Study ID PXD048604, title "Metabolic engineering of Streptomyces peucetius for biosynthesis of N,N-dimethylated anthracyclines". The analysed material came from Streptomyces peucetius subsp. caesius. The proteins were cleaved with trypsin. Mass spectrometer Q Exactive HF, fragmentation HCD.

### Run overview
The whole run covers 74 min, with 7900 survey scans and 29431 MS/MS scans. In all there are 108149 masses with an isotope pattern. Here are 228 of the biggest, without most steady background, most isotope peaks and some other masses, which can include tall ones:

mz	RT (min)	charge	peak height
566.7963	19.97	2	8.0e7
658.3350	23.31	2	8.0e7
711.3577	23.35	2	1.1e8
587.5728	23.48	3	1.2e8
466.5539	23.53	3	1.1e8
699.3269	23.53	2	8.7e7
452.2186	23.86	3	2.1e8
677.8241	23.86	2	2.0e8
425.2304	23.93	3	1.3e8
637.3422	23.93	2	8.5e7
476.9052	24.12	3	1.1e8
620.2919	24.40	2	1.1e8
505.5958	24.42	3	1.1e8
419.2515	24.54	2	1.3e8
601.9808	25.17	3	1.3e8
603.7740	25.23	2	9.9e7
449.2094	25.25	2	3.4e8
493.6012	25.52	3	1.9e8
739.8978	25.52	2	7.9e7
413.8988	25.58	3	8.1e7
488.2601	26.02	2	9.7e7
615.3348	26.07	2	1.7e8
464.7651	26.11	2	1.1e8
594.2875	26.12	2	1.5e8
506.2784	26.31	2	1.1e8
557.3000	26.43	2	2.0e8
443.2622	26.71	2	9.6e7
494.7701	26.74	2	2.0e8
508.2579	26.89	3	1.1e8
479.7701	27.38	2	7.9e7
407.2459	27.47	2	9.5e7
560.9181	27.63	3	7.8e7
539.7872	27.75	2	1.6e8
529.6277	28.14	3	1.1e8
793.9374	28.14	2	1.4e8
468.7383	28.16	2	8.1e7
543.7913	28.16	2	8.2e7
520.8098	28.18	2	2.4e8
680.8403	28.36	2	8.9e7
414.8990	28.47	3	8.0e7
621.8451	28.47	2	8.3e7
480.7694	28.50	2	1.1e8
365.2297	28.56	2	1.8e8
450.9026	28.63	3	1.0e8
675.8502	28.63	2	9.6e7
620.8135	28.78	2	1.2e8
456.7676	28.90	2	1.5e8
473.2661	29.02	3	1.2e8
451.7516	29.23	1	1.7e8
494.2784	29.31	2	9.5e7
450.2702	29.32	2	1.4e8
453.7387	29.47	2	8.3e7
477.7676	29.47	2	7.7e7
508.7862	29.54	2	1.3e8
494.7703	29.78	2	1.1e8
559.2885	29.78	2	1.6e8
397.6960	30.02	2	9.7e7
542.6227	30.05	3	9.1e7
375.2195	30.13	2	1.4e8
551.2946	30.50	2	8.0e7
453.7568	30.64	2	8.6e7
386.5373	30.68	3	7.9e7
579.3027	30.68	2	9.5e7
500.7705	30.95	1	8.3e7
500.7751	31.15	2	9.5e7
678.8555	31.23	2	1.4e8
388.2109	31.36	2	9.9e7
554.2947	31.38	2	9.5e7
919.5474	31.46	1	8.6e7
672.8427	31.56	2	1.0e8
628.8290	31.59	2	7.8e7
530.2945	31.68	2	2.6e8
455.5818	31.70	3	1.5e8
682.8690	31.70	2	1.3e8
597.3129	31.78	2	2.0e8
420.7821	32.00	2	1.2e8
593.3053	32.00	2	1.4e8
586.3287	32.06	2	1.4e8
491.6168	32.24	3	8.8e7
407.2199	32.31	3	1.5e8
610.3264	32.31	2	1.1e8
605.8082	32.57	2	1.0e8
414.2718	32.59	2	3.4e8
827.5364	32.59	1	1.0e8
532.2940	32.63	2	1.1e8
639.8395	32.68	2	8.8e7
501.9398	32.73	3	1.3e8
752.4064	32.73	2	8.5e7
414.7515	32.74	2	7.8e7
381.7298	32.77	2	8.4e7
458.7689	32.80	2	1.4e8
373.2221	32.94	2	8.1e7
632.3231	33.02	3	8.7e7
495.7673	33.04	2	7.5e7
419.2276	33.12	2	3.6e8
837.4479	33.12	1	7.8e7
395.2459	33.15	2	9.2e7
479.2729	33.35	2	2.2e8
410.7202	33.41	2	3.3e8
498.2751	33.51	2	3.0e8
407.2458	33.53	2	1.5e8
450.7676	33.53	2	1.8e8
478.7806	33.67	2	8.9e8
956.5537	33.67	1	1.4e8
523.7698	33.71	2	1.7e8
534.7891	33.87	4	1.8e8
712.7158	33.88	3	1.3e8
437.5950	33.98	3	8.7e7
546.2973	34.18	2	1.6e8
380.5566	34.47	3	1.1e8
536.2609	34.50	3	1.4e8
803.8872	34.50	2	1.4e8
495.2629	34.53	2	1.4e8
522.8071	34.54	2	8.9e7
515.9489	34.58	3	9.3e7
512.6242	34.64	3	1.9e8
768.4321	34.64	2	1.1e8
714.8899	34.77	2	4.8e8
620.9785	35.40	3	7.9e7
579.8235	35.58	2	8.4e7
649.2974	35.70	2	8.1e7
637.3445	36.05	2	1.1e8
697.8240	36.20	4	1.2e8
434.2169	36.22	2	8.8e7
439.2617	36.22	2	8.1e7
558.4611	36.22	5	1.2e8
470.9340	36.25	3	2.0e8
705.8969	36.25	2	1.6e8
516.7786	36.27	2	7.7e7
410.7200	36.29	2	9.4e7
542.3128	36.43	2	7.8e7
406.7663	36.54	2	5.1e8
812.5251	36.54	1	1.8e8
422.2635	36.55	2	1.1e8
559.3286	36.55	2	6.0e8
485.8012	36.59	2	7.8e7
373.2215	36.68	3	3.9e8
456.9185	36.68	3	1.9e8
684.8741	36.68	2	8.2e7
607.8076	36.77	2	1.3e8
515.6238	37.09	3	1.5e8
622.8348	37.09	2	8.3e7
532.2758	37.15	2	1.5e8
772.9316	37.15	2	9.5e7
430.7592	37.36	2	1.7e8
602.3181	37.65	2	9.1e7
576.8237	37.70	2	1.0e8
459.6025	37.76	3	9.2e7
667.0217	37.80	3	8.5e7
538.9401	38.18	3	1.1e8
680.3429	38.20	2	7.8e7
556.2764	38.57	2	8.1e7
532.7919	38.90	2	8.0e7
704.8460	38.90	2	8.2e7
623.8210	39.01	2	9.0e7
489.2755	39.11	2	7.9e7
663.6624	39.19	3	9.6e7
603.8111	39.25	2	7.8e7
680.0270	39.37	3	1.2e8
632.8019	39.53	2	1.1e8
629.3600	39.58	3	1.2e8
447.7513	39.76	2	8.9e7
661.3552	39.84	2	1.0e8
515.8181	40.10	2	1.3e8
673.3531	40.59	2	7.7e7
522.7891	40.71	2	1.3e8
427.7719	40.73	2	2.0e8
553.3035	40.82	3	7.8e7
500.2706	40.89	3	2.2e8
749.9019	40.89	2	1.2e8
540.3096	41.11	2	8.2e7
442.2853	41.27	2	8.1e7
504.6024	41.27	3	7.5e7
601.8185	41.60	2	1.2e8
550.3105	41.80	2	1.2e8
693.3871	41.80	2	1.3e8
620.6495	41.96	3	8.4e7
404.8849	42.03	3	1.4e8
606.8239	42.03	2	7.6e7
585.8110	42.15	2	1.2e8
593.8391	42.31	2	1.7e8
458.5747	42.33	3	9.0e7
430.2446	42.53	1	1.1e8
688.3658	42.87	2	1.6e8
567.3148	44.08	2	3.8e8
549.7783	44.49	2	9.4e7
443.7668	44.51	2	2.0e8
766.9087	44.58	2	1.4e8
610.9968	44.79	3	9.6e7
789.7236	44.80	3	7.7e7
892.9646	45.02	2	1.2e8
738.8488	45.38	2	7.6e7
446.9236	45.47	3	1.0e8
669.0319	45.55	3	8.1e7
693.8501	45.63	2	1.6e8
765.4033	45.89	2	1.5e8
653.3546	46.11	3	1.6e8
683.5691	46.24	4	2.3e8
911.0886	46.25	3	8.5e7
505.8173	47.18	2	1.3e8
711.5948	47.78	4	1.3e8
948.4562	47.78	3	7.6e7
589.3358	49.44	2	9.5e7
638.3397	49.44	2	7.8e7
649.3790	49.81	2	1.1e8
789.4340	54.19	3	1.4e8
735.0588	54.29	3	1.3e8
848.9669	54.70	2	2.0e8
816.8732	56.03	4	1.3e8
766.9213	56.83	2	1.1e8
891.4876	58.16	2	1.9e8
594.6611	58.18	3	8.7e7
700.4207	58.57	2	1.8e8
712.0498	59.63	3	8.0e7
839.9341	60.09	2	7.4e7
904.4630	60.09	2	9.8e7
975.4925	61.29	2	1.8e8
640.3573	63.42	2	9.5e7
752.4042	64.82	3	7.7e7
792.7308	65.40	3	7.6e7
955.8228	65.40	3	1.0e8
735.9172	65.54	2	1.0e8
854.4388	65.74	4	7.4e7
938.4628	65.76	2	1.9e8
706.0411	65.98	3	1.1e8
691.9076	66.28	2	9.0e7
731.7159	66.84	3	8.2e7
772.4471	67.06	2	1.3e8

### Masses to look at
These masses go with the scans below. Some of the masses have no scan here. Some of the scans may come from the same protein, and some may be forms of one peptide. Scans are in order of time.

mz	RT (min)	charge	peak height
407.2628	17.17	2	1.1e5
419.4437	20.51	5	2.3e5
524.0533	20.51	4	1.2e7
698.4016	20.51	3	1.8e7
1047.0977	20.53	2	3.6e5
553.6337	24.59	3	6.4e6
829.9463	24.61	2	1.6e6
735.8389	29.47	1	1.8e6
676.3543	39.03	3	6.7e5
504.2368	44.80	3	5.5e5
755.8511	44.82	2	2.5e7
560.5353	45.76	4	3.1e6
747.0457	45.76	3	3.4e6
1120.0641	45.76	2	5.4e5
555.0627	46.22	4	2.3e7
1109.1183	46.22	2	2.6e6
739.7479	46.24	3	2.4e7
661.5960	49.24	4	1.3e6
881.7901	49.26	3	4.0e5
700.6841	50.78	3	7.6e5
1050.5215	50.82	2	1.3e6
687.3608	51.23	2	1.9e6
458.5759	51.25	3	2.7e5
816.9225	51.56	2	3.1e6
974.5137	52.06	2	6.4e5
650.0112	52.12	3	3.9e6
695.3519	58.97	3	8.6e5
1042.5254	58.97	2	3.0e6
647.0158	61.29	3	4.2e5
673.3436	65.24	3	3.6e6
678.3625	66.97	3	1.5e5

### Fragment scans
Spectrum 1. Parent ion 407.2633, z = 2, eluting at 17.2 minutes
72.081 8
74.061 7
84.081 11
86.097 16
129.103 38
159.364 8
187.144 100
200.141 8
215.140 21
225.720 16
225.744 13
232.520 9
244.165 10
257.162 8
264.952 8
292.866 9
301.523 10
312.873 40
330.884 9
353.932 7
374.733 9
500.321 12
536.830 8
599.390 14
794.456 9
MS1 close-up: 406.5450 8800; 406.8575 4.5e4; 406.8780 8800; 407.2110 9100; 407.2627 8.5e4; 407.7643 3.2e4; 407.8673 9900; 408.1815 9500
Hits:
1. TIVGAKPK [probable]
Protein: Thioredoxin (trxA, A0ABY6I993)
Ions assigned: 72.081 Imm-V | 74.061 a(1) | 84.081 Imm-K-NH3 | 86.097 Imm-L/I | 129.103 y(1)-H2O | 187.144 a(2) | 200.141 int. AK | 215.140 b(2) | 244.165 y(2) | 257.162 int. GAK | 500.321 y(5) | 599.390 y(6)

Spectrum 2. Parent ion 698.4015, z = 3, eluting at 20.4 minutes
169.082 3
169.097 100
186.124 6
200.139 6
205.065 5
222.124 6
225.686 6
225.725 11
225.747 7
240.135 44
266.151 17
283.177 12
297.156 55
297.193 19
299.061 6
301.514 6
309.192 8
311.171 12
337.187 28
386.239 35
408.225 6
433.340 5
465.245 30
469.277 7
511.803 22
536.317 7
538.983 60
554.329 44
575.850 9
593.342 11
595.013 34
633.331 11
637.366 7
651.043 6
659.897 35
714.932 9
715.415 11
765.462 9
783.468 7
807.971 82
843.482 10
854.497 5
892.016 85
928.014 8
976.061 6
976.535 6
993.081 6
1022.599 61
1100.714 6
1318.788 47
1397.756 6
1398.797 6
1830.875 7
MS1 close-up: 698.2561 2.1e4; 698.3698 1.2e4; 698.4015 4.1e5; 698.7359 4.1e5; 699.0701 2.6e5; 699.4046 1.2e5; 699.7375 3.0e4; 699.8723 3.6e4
Hits:
1. AAPAPAPAQPAKPAATKPAPAAK [secure]
Ions assigned: 169.097 int. AP | 200.139 y(2)-H2O | 222.124 b(3)-H2O | 240.135 b(3) | 266.151 int. PAP | 283.177 a(4) | 297.156 int. PAQ | 297.193 int. PAK | 311.171 b(4) | 337.187 int. APAP | 386.239 y(4) | 408.225 b(5) | 465.245 int. PAPAQ | 469.277 int. PAATK | 511.803 y(11) 2+ | 536.317 int. PAKPAA | 554.329 y(6) | 575.850 y(12) 2+ | 593.342 int. PAQPAK | 651.043 y(21) 3+ | 659.897 y(14) 2+ | 715.415 y(15)-NH3 2+ | 765.462 y(8)-H2O | 783.468 y(8) | 807.971 y(17) 2+ | 843.482 y(18) 2+ | 892.016 y(19) 2+ | 976.061 y(21) 2+ | 1022.599 y(11) | 1318.788 y(14)

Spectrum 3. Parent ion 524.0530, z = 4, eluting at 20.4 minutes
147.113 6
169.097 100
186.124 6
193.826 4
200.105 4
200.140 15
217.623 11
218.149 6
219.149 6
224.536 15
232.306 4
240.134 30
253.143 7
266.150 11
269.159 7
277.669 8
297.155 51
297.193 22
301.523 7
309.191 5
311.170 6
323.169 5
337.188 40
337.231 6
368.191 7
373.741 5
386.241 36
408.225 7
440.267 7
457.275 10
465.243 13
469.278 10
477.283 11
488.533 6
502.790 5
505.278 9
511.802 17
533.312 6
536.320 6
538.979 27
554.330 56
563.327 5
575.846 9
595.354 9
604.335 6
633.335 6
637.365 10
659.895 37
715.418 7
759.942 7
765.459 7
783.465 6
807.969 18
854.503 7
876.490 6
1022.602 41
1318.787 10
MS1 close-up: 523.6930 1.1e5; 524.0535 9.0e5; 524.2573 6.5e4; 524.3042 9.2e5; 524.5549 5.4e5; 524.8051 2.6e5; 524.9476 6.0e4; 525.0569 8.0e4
The same neutral mass as scan 2, at another charge and at about the same time. Recurring here: that scan's y(6), y(8), y(11), y(11) 2+, y(12) 2+, y(14), y(14) 2+ and y(17) 2+.
Hits:
1. AAPAPAPAQPAKPAATKPAPAAK [secure]
Ions assigned: 147.113 y(1) | 169.097 int. AP | 200.140 y(2)-H2O | 218.149 y(2) | 240.134 b(3) | 266.150 int. PAP | 269.159 y(6)-NH3 2+ | 277.669 y(6) 2+ | 297.155 int. PAQ | 297.193 int. PAK | 309.191 y(10) 3+ | 311.170 b(4) | 337.188 int. APAP | 368.191 int. APAQ | 386.241 y(4) | 408.225 b(5) | 440.267 y(14) 3+ | 457.275 y(5) | 465.243 int. PAPAQ | 469.278 int. PAATK | 488.533 y(21) 4+ | 502.790 y(11)-H2O 2+ | 505.278 int. PAPAPA | 511.802 y(11) 2+ | 536.320 int. PAKPAA | 538.979 y(17) 3+ | 554.330 y(6) | 575.846 y(12) 2+ | 659.895 y(14) 2+ | 715.418 y(15)-NH3 2+ | 765.459 y(8)-H2O | 783.465 y(8) | 807.969 y(17) 2+ | 854.503 y(9) | 1022.602 y(11) | 1318.787 y(14)

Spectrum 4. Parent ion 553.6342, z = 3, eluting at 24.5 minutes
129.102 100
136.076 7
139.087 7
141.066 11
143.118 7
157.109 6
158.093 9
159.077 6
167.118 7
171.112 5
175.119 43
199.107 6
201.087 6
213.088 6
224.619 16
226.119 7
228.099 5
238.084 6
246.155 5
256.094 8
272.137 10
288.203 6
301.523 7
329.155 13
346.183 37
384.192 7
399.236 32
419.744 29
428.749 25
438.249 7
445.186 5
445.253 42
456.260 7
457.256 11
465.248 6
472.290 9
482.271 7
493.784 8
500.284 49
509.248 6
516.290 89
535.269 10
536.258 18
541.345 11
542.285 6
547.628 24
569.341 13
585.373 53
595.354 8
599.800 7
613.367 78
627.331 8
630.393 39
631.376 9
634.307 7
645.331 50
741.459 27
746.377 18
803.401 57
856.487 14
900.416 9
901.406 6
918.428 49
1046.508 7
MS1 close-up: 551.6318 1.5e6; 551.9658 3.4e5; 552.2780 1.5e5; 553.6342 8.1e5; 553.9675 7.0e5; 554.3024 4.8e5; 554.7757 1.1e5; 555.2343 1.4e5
Hits:
1. RIETLKDGTEAVGNR [secure]
Ions assigned: 141.066 int. GT-H2O | 143.118 int. AV-CO | 157.109 y(1)-H2O | 158.093 y(1)-NH3 | 159.077 int. GT | 171.112 int. AV | 175.119 y(1) | 201.087 int. EA | 272.137 y(2)-NH3 | 329.155 y(3)-NH3 | 346.183 y(3) | 399.236 b(3) | 419.744 b(7)-H2O 2+ | 428.749 b(7) 2+ | 445.253 y(4) | 457.256 b(8) 2+ | 472.290 a(4) | 482.271 b(4)-H2O | 500.284 b(4) | 516.290 y(5) | 547.628 parent-H2O 3+ | 585.373 a(5) | 595.354 b(5)-H2O | 613.367 b(5) | 645.331 y(6) | 741.459 b(6) | 746.377 y(7) | 803.401 y(8) | 856.487 b(7) | 900.416 y(9)-H2O | 901.406 y(9)-NH3 | 918.428 y(9)

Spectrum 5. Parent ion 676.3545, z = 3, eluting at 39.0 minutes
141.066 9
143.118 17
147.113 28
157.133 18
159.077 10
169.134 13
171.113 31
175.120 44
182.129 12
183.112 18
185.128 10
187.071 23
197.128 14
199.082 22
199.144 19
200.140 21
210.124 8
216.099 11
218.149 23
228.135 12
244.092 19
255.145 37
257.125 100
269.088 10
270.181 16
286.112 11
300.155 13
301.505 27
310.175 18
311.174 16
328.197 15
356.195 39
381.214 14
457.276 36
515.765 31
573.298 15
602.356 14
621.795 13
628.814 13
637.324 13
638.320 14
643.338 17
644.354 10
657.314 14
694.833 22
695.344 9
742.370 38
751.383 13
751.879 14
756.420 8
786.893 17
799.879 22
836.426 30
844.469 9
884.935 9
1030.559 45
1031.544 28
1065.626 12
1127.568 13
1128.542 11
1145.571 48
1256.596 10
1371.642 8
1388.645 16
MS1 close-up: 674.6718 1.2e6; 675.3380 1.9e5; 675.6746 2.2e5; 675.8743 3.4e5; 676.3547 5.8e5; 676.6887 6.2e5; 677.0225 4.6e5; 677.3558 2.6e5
Hits:
1. GAQVVALDQN(+0.98)GEEIREVAK [probable]
Protein: Class I SAM-dependent methyltransferase (OGH68_10225, A0ABY6I7K7)
Ions assigned: 143.118 int. VA-CO | 147.113 y(1) | 157.133 int. AL-CO | 159.077 int. GE-CO | 171.113 int. VA | 185.128 int. AL | 187.071 int. GE | 199.144 int. VV | 200.140 y(2)-H2O | 216.099 int. DQ-CO | 218.149 y(2) | 228.135 int. QV | 244.092 int. DQ | 257.125 b(3) | 270.181 int. VVA | 300.155 int. ALD | 328.197 a(4) | 356.195 b(4) | 573.298 y(10) 2+ | 602.356 y(5) | 628.814 y(11)-NH3 2+ | 637.324 y(11) 2+ | 694.833 y(12) 2+ | 742.370 y(13)-H2O 2+ | 751.383 y(13) 2+ | 751.879 y(13) 2+ isotope | 786.893 y(14) 2+ | 836.426 y(15) 2+ | 1030.559 y(9) | 1127.568 y(10)-H2O | 1128.542 y(10)-NH3 | 1145.571 y(10) | 1256.596 y(11)-NH3 | 1371.642 y(12)-NH3 | 1388.645 y(12)

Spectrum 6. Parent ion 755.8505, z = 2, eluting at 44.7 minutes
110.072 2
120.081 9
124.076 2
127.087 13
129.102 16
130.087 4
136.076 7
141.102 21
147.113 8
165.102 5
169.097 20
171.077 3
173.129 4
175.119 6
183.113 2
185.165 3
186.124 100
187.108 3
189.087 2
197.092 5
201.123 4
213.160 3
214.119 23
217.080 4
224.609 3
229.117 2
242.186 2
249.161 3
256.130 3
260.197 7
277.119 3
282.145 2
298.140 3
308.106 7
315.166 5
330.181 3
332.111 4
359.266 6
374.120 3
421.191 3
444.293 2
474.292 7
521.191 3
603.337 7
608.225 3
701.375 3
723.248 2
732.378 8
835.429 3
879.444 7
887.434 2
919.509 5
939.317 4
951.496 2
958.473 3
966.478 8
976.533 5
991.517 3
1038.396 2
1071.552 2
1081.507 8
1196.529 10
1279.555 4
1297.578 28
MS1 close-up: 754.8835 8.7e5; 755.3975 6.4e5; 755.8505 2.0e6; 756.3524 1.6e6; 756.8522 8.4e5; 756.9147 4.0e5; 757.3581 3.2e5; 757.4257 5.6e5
Hits:
1. NVTDDSFEEDVLK [secure]
Protein: Thioredoxin (trxA, A0ABY6I993)
Ions assigned: 120.081 Imm-F | 129.102 y(1)-H2O | 130.087 y(1)-NH3 | 147.113 y(1) | 173.129 int. VT-CO | 183.113 int. VT-H2O | 185.165 int. VL-CO | 186.124 a(2) | 189.087 int. TD-CO | 197.092 b(2)-NH3 | 201.123 int. VT | 213.160 int. VL | 214.119 b(2) | 217.080 int. TD | 242.186 y(2)-H2O | 260.197 y(2) | 277.119 int. FE | 298.140 b(3)-NH3 | 315.166 b(3) | 332.111 int. TDD | 359.266 y(3) | 374.120 int. EED | 474.292 y(4) | 521.191 int. FEED | 603.337 y(5) | 732.378 y(6) | 879.444 y(7) | 966.478 y(8) | 1081.507 y(9) | 1196.529 y(10) | 1297.578 y(11)

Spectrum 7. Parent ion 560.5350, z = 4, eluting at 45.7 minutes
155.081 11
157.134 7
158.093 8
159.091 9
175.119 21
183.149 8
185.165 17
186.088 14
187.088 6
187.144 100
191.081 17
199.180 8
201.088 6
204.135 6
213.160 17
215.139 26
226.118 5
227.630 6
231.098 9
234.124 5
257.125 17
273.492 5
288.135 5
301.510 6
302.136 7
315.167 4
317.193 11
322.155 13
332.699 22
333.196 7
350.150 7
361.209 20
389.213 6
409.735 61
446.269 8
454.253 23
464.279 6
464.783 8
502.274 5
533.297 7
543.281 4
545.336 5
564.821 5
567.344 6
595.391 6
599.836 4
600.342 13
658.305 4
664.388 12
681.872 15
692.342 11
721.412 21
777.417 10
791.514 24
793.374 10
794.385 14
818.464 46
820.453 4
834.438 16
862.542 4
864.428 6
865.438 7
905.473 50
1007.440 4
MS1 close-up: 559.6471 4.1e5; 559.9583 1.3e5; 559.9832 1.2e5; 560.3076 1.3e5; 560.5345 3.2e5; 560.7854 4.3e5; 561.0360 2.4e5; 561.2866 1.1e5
Hits:
1. YWDKGELDTEAIPGPLHAAR [probable]
Ions assigned: 158.093 y(1)-NH3 | 159.091 Imm-W | 175.119 y(1) | 227.630 y(4) 2+ | 273.492 y(8) 3+ | 288.135 b(4)-H2O 2+ | 302.136 int. TEA | 315.167 int. KGE | 317.193 y(3) | 322.155 a(2) | 332.699 y(6) 2+ | 350.150 b(2) | 361.209 y(7) 2+ | 409.735 y(8) 2+ | 454.253 y(4) | 502.274 int. PGPLH | 664.388 y(6) | 721.412 y(7) | 818.464 y(8) | 1007.440 b(8)

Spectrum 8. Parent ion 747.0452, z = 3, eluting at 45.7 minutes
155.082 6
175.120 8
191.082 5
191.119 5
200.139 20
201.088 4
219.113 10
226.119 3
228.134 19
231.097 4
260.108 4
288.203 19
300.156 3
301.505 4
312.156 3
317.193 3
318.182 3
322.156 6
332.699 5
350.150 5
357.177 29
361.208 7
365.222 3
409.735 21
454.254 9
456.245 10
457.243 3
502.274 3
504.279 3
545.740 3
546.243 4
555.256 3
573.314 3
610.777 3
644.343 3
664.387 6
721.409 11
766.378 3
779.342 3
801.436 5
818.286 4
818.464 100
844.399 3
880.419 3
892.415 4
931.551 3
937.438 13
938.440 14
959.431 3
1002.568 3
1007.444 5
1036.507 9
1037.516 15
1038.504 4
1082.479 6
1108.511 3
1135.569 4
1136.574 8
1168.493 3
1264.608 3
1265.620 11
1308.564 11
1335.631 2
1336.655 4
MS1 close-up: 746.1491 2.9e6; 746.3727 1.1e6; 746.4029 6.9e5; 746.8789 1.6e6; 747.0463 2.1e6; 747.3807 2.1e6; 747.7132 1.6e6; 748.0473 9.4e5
Same neutral mass as scan 7, at another charge and at about the same time. Shared peaks include that scan's y(3), y(4), y(6), y(6) 2+, y(7), y(7) 2+, y(8) and y(8) 2+.
Hits:
1. YWDKGELDTEAIPGPLHAAR [secure]
Ions assigned: 155.082 int. PG | 175.120 y(1) | 201.088 int. EA | 219.113 y(4)-NH3 2+ | 231.097 int. TE | 300.156 int. GEL | 317.193 y(3) | 322.156 a(2) | 332.699 y(6) 2+ | 350.150 b(2) | 361.208 y(7) 2+ | 365.222 int. IPGP | 409.735 y(8) 2+ | 454.254 y(4) | 502.274 int. PGPLH | 545.740 b(9)-H2O 2+ | 546.243 b(9)-NH3 2+ | 573.314 int. PGPLHA | 664.387 y(6) | 721.409 y(7) | 779.342 b(6) | 801.436 y(8)-NH3 | 818.464 y(8) | 892.415 b(7) | 931.551 y(9) | 1002.568 y(10) | 1007.444 b(8) | 1108.511 b(9) | 1308.564 b(11)

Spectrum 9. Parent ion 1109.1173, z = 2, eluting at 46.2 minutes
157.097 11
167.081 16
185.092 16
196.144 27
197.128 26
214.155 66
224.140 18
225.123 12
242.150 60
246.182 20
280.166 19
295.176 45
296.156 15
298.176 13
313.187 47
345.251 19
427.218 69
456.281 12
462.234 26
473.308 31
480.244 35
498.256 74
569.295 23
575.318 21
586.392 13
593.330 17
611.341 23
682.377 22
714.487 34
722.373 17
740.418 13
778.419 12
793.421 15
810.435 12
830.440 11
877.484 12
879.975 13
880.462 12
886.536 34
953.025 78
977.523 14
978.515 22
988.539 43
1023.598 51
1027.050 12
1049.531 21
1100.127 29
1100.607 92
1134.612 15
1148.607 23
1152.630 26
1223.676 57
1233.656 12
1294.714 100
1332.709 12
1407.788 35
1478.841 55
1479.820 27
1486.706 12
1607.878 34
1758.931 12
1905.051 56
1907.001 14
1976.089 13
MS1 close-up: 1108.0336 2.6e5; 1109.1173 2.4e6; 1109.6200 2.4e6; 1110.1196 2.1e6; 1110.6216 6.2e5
Hits:
1. QIAPSLEAIAAEHGDKIQVVK [secure]
Protein: Thioredoxin (trxA, A0ABY6I993)
Ions assigned: 157.097 int. PS-CO | 167.081 int. PS-H2O | 185.092 int. PS | 214.155 a(2) | 224.140 b(2)-H2O | 225.123 b(2)-NH3 | 242.150 b(2) | 246.182 y(2) | 280.166 int. PSL-H2O | 295.176 b(3)-H2O | 298.176 int. PSL | 313.187 b(3) | 345.251 y(3) | 427.218 int. PSLE | 456.281 y(4)-NH3 | 473.308 y(4) | 480.244 b(5)-NH3 | 498.256 int. PSLEA | 586.392 y(5) | 593.330 b(6)-NH3 | 611.341 int. PSLEAI | 714.487 y(6) | 722.373 b(7)-NH3 | 810.435 b(8) | 886.536 y(8) | 953.025 y(18) 2+ | 977.523 b(10)-NH3 | 988.539 y(19) 2+ | 1023.598 y(9) | 1027.050 b(20)-H2O 2+ | 1100.607 parent-NH3 2+ | 1152.630 y(10) | 1223.676 y(11) | 1294.714 y(12) | 1407.788 y(13) | 1478.841 y(14) | 1486.706 b(15)-NH3 | 1607.878 y(15) | 1905.051 y(18) | 1976.089 y(19)

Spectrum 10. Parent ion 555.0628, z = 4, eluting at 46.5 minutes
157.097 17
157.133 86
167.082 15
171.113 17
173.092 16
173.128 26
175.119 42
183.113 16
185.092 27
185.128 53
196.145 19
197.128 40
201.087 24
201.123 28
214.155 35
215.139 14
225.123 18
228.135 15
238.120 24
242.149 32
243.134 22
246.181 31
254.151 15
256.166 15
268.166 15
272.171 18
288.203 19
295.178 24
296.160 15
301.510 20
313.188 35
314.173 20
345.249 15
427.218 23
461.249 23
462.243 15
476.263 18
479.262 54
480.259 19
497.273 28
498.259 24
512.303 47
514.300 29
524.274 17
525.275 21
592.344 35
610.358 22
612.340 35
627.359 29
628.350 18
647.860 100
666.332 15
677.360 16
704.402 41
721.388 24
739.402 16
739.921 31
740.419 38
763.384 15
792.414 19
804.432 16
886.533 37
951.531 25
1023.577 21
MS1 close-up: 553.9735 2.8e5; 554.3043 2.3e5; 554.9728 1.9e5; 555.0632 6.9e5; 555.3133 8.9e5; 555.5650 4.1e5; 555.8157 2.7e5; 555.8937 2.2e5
Same neutral mass as scan 9, at another charge and at about the same time. Shared peaks include that scan's b(2), b(3), y(2), y(3) and y(8).
Hits:
1. QIAPSLEAIAAEHGDKIQVVK [secure]
Protein: Thioredoxin (trxA, A0ABY6I993)
Ions assigned: 157.097 int. PS-CO | 157.133 int. IA-CO | 167.082 int. PS-H2O | 173.092 int. EA-CO | 173.128 y(3) 2+ | 183.113 int. SL-H2O | 185.092 int. PS | 185.128 int. IA | 201.087 int. EA | 201.123 int. SL | 214.155 a(2) | 215.139 int. LE-CO | 225.123 b(2)-NH3 | 228.135 int. QV | 242.149 b(2) | 243.134 int. LE | 246.181 y(2) | 256.166 int. AIA | 295.178 b(3)-H2O | 296.160 b(3)-NH3 | 313.188 b(3) | 314.173 int. LEA | 345.249 y(3) | 427.218 int. PSLE | 479.262 b(5)-H2O | 497.273 b(5) | 498.259 int. PSLEA | 512.303 y(9) 2+ | 592.344 b(6)-H2O | 610.358 b(6) | 612.340 y(11) 2+ | 647.860 y(12) 2+ | 704.402 y(13) 2+ | 721.388 b(7)-H2O | 739.402 b(7) | 739.921 y(14) 2+ | 740.419 y(14) 2+ isotope | 804.432 y(15) 2+ | 886.533 y(8)

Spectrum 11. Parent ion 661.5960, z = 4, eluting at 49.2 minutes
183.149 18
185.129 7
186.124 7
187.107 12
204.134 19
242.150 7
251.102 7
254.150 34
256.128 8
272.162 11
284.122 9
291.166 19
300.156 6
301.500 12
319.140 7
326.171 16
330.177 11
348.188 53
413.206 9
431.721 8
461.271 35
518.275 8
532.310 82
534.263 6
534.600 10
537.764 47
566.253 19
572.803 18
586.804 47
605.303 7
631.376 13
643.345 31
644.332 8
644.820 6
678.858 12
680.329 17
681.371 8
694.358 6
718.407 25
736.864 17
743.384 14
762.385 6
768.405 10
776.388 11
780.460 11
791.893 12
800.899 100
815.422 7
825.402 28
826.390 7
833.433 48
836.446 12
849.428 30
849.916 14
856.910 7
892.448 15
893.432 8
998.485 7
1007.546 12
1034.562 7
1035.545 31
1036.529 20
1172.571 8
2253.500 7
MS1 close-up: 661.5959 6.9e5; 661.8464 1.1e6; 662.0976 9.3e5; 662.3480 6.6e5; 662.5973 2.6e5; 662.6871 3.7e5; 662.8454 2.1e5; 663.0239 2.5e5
Hits:
1. LRHETGMPIHIAEDPLDSVALGSGK [secure]
Ions assigned: 185.129 int. IA | 186.124 y(2)-H2O | 187.107 y(2)-NH3 | 204.134 y(2) | 242.150 int. ALG | 291.166 y(3) | 326.171 int. DPL | 330.177 y(4)-H2O | 348.188 y(4) | 413.206 b(7) 2+ | 461.271 y(5) | 518.275 b(9) 2+ | 532.310 y(6) | 534.263 b(14) 3+ | 534.600 b(14) 3+ isotope | 586.804 b(10) 2+ | 631.376 y(7) | 643.345 b(11) 2+ | 644.332 y(13) 2+ | 678.858 b(12) 2+ | 694.358 b(6) | 718.407 y(8) | 743.384 b(13) 2+ | 791.893 b(14)-H2O 2+ | 800.899 b(14) 2+ | 815.422 y(9)-H2O | 825.402 b(7) | 833.433 y(9) | 849.428 b(15) 2+ | 998.485 b(18)-NH3 2+ | 1007.546 a(9) | 1035.545 b(9)

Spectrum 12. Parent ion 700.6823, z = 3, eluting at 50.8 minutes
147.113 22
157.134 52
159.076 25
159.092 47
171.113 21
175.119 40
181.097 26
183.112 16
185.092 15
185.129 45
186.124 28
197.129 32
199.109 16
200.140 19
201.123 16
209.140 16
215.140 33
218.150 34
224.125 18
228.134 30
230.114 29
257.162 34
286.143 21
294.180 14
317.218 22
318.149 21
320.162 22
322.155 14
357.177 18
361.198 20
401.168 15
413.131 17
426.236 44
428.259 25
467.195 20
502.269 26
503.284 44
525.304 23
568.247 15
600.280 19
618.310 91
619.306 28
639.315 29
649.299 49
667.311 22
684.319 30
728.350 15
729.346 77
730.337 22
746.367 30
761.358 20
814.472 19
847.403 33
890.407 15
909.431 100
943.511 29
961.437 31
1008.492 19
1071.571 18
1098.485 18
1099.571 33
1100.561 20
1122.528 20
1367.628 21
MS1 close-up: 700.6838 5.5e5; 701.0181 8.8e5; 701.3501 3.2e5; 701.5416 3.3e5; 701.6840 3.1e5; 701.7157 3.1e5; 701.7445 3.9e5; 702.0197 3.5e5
Hits:
1. YGVM(+15.99)SIPTLNVYQN(+0.98)GEVAK [secure]
Protein: Thioredoxin (trxA, A0ABY6I993)
Ions assigned: 147.113 y(1) | 200.140 y(2)-H2O | 201.123 y(2)-NH3 | 218.150 y(2) | 317.218 y(3) | 320.162 b(3) | 357.177 int. GEVA | 401.168 int. N(+0.98)GEV | 426.236 int. PTLN | 467.195 b(4) | 503.284 y(5) | 525.304 int. PTLNV | 618.310 y(6) | 639.315 a(6) | 649.299 b(6)-H2O | 667.311 b(6) | 728.350 y(7)-H2O | 729.346 y(7)-NH3 | 746.367 y(7) | 847.403 b(8)-H2O | 909.431 y(8) | 1008.492 y(9)

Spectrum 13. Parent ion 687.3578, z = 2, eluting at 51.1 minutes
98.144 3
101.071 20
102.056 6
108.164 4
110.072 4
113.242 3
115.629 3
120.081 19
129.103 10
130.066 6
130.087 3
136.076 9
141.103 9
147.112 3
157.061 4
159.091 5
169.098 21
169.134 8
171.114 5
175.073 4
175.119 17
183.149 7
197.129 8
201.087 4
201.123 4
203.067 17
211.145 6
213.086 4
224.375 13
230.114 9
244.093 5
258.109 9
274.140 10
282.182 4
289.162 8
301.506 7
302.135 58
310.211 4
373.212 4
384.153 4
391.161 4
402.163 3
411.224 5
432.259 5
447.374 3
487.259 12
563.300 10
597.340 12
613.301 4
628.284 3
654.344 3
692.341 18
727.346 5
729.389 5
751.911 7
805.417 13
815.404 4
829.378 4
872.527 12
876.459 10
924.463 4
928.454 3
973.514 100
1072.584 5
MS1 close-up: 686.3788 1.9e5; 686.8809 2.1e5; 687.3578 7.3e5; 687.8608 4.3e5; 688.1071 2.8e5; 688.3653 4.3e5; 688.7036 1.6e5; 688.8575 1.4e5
Hits:
1. SDVVPAIEMAVSR [secure]
Protein: Response regulator (OGH68_08680, A0ABY6I3J7)
Ions assigned: 102.056 Imm-E | 141.103 int. PA-CO | 169.098 int. PA | 169.134 int. VP-CO | 171.114 int. AV | 175.073 a(2) | 175.119 y(1) | 197.129 int. VP | 203.067 b(2) | 274.140 a(3) | 282.182 int. PAI | 302.135 b(3) | 411.224 int. DVVP | 432.259 y(4) | 487.259 y(9) 2+ | 563.300 y(5) | 613.301 int. PAIEMA | 692.341 y(6) | 805.417 y(7) | 876.459 y(8) | 924.463 b(9)-H2O | 973.514 y(9) | 1072.584 y(10)

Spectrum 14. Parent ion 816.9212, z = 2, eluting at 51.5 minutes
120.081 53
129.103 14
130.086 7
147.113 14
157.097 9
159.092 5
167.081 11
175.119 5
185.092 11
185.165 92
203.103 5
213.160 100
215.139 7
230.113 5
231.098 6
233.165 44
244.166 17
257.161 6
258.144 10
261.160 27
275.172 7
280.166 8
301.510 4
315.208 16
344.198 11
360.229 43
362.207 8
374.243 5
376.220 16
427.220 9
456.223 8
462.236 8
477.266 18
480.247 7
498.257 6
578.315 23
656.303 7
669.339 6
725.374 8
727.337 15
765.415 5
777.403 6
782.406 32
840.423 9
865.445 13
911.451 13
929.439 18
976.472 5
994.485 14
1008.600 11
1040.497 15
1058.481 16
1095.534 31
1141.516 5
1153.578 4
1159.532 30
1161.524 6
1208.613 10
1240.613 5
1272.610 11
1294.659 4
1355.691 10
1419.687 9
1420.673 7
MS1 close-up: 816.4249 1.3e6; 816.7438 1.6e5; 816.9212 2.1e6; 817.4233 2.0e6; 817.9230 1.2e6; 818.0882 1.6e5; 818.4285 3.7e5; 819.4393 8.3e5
Hits:
1. (-17.03)-QIAPSLEAIAAEHGDK [probable]
Protein: Thioredoxin (trxA, A0ABY6I993)
Ions assigned: 129.103 y(1)-H2O | 130.086 y(1)-NH3 | 147.113 y(1) | 456.223 y(4) | 462.236 b(5)-H2O | 480.247 b(5) | 656.303 y(6) | 669.339 y(13) 2+ | 727.337 y(7) | 840.423 y(8) | 911.451 y(9) | 1040.497 y(10) | 1153.578 y(11) | 1240.613 y(12)
Another precursor seems to contribute: VIFLTEM(+15.99)GFTTTQK (2+), giving 213.160 b(2) | 275.172 y(2) | 360.229 b(3) | 376.220 y(3) | 477.266 y(4) | 578.315 y(5) | 782.406 y(7) | 929.439 y(8) | 1058.481 y(9) | 1159.532 y(10) | 1272.610 y(11) | 1419.687 y(12)

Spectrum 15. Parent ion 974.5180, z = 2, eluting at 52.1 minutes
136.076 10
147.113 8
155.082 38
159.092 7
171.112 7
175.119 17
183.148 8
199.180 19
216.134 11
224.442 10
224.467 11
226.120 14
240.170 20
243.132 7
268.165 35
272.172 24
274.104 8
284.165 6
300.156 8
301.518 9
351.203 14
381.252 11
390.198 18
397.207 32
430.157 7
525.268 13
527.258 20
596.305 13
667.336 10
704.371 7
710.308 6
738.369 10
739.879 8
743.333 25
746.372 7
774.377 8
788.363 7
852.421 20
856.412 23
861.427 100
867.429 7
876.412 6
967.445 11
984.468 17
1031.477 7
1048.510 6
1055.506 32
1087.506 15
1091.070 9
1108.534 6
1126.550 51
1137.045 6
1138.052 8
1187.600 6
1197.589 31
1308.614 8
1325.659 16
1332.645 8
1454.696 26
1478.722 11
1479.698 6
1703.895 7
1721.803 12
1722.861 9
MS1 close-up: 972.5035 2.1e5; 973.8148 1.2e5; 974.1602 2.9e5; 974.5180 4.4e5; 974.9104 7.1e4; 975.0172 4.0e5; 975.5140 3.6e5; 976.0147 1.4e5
Hits:
1. LLPGIEQAAAQLSEHGGEK [probable]
Ions assigned: 147.113 y(1) | 155.082 int. PG | 171.112 int. GI | 199.180 a(2) | 268.165 int. LPG | 300.156 int. GIE | 381.252 b(4) | 390.198 y(4) | 397.207 int. PGIE | 525.268 int. PGIEQ | 527.258 y(5) | 596.305 int. PGIEQA | 743.333 y(7) | 852.421 y(17)-H2O 2+ | 856.412 y(8) | 861.427 y(17) 2+ | 967.445 y(9)-NH3 | 984.468 y(9) | 1055.506 y(10) | 1108.534 y(11)-H2O | 1126.550 y(11) | 1197.589 y(12) | 1308.614 y(13)-NH3 | 1325.659 y(13) | 1454.696 y(14)

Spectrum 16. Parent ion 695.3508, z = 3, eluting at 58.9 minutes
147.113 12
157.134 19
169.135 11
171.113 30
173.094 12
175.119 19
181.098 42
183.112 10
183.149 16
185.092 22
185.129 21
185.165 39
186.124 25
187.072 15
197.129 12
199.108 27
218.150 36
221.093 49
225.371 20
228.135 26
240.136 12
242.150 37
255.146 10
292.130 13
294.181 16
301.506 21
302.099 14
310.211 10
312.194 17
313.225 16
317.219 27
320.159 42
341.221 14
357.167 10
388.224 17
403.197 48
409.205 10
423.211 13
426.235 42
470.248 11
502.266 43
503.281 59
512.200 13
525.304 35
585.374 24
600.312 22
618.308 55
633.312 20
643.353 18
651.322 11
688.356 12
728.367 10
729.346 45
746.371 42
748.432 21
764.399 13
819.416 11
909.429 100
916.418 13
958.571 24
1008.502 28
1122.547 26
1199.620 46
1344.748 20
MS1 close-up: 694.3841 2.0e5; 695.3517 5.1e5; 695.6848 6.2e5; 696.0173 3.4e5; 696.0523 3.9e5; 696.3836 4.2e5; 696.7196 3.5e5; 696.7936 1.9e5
Compared with scan 12, the neutral mass is about 15.99 Da lighter. Recurring here: that scan's y(1), y(2), y(3), y(5), y(6), y(7), y(8) and y(9). Shifted by that mass: that scan's b(6) to 651.322.
Hits:
1. YGVMSIPTLNVYQN(+0.98)GEVAK [secure]
Protein: Thioredoxin (trxA, A0ABY6I993)
Ions assigned: 147.113 y(1) | 218.150 y(2) | 221.093 b(2) | 294.181 int. IPT-H2O | 302.099 int. N(+0.98)GE | 312.194 int. IPT | 317.219 y(3) | 320.159 b(3) | 426.235 int. PTLN | 503.281 y(5) | 525.304 int. PTLNV | 618.308 y(6) | 633.312 b(6)-H2O | 651.322 b(6) | 728.367 y(7)-H2O | 729.346 y(7)-NH3 | 746.371 y(7) | 909.429 y(8) | 1008.502 y(9) | 1122.547 y(10)

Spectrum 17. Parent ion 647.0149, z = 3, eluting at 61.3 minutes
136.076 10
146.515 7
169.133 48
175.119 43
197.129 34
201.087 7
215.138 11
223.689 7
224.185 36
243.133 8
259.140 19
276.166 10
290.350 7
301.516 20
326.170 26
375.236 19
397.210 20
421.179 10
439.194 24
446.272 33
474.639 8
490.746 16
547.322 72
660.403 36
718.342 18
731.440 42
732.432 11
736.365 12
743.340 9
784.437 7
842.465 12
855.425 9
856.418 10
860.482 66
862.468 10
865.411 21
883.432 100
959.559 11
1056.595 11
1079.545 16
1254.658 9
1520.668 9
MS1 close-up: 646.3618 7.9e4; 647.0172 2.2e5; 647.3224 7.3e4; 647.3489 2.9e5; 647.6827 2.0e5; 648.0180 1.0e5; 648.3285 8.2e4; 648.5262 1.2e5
Hits:
1. ETAHPSLFPVEALTAVTR [secure]
Ions assigned: 169.133 int. PV-CO | 175.119 y(1) | 197.129 int. PV | 201.087 int. EA | 215.138 int. LT | 259.140 y(2)-NH3 | 276.166 y(2) | 326.170 int. PVE | 375.236 y(3) | 397.210 int. PVEA | 421.179 b(4)-H2O | 439.194 b(4) | 446.272 y(4) | 490.746 b(9) 2+ | 547.322 y(5) | 660.403 y(6) | 718.342 b(7)-H2O | 731.440 y(7) | 736.365 b(7) | 842.465 y(8)-H2O | 860.482 y(8) | 865.411 b(8)-H2O | 883.432 b(8) | 959.559 y(9) | 1056.595 y(10) | 1079.545 b(10)

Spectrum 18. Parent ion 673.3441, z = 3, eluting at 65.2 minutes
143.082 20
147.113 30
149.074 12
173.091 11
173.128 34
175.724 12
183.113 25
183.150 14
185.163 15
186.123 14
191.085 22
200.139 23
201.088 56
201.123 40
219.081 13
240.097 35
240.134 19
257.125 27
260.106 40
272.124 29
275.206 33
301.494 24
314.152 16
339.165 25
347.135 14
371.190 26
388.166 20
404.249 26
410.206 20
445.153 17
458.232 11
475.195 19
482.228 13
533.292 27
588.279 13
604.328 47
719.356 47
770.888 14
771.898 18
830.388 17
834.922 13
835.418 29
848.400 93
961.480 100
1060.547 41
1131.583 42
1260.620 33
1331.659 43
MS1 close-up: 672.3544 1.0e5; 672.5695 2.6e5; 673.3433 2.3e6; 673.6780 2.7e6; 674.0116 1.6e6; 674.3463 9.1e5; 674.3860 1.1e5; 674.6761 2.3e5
Hits:
1. LSMQQVAEAVIEDAEEKK [secure]
Protein: Response regulator (OGH68_08680, A0ABY6I3J7)
Ions assigned: 147.113 y(1) | 173.091 int. AE-CO | 173.128 a(2) | 183.113 b(2)-H2O | 191.085 int. SM-CO | 201.088 int. AE | 201.123 b(2) | 219.081 int. SM | 257.125 int. QQ | 260.106 int. MQ | 272.124 int. AEA | 275.206 y(2) | 314.152 b(3)-H2O | 347.135 int. SMQ | 371.190 int. VAEA | 388.166 int. MQQ | 404.249 y(3) | 445.153 int. EDAE | 475.195 int. SMQQ | 533.292 y(4) | 588.279 b(5) | 604.328 y(5) | 719.356 y(6) | 770.888 y(14)-H2O 2+ | 830.388 y(7)-H2O | 834.922 y(15)-H2O 2+ | 835.418 y(15)-NH3 2+ | 848.400 y(7) | 961.480 y(8) | 1060.547 y(9) | 1131.583 y(10) | 1260.620 y(11) | 1331.659 y(12)

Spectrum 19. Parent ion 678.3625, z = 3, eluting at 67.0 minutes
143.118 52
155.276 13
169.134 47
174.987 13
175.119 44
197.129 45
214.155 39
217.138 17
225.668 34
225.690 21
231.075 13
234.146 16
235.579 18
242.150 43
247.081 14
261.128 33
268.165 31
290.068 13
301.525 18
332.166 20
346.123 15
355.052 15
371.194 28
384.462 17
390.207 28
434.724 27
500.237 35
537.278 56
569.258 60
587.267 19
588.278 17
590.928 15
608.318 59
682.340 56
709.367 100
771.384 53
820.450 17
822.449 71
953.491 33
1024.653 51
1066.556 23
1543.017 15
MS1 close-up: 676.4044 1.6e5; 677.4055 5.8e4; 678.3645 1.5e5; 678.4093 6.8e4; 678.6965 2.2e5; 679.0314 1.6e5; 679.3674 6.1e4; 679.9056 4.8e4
Hits:
1. (+57.02)-IAEESIAPVLMLTAFSQR [favoured]
Protein: Response regulator (OGH68_08680, A0ABY6I3J7), if the peptide is right
Ions assigned: 143.118 a(1) | 169.134 int. PV-CO | 175.119 y(1) | 197.129 int. PV | 214.155 a(2) | 242.150 b(2) | 268.165 int. APV | 346.123 int. EES | 371.194 b(3) | 390.207 y(3) | 500.237 b(4) | 537.278 y(4) | 569.258 b(5)-H2O | 587.267 b(5) | 608.318 y(5) | 682.340 b(6)-H2O | 709.367 y(6) | 771.384 b(7) | 822.449 y(7) | 953.491 y(8)

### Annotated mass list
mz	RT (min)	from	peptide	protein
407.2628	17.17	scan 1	TIVGAKPK	trxA
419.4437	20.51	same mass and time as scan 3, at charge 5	AAPAPAPAQPAKPAATKPAPAAK	-
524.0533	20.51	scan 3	AAPAPAPAQPAKPAATKPAPAAK	-
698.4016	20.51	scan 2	AAPAPAPAQPAKPAATKPAPAAK	-
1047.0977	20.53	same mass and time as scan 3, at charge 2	AAPAPAPAQPAKPAATKPAPAAK	-
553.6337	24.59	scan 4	RIETLKDGTEAVGNR	-
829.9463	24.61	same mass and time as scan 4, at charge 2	RIETLKDGTEAVGNR	-
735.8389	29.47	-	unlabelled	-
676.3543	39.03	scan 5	GAQVVALDQN(+0.98)GEEIREVAK	Class I SAM-dependent methyltransferase (A0ABY6I7K7)
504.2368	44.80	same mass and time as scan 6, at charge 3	NVTDDSFEEDVLK	trxA
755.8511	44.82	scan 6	NVTDDSFEEDVLK	trxA
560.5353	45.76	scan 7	YWDKGELDTEAIPGPLHAAR	-
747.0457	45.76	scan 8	YWDKGELDTEAIPGPLHAAR	-
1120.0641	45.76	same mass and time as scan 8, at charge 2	YWDKGELDTEAIPGPLHAAR	-
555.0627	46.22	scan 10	QIAPSLEAIAAEHGDKIQVVK	trxA
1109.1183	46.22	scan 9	QIAPSLEAIAAEHGDKIQVVK	trxA
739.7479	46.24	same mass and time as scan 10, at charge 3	QIAPSLEAIAAEHGDKIQVVK	trxA
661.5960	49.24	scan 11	LRHETGMPIHIAEDPLDSVALGSGK	-
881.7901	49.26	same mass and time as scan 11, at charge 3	LRHETGMPIHIAEDPLDSVALGSGK	-
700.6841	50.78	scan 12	YGVM(+15.99)SIPTLNVYQN(+0.98)GEVAK	trxA
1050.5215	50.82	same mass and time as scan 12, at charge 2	YGVM(+15.99)SIPTLNVYQN(+0.98)GEVAK	trxA
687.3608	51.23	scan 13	SDVVPAIEMAVSR	Response regulator (A0ABY6I3J7)
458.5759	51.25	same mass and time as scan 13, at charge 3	SDVVPAIEMAVSR	Response regulator (A0ABY6I3J7)
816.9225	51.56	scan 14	(-17.03)-QIAPSLEAIAAEHGDK	trxA
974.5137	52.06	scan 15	LLPGIEQAAAQLSEHGGEK	-
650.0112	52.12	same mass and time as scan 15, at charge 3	LLPGIEQAAAQLSEHGGEK	-
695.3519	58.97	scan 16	YGVMSIPTLNVYQN(+0.98)GEVAK	trxA
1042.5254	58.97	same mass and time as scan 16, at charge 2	YGVMSIPTLNVYQN(+0.98)GEVAK	trxA
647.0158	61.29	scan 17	ETAHPSLFPVEALTAVTR	-
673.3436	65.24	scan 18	LSMQQVAEAVIEDAEEKK	Response regulator (A0ABY6I3J7)
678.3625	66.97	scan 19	(+57.02)-IAEESIAPVLMLTAFSQR (uncertain)	Response regulator (A0ABY6I3J7), if the peptide is right

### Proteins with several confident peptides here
- Scans 1, 6, 9, 10, 12, 14 and 16: 5 peptides of Thioredoxin (trxA, A0ABY6I993). These scans cover residues 7-19, 38-58 and 71-97 of its 110 residues.
- Scans 13 and 18: 2 peptides of Response regulator (OGH68_08680, A0ABY6I3J7). These scans cover residues 129-141 and 196-213 of its 221 residues. Scan 19 may belong here too.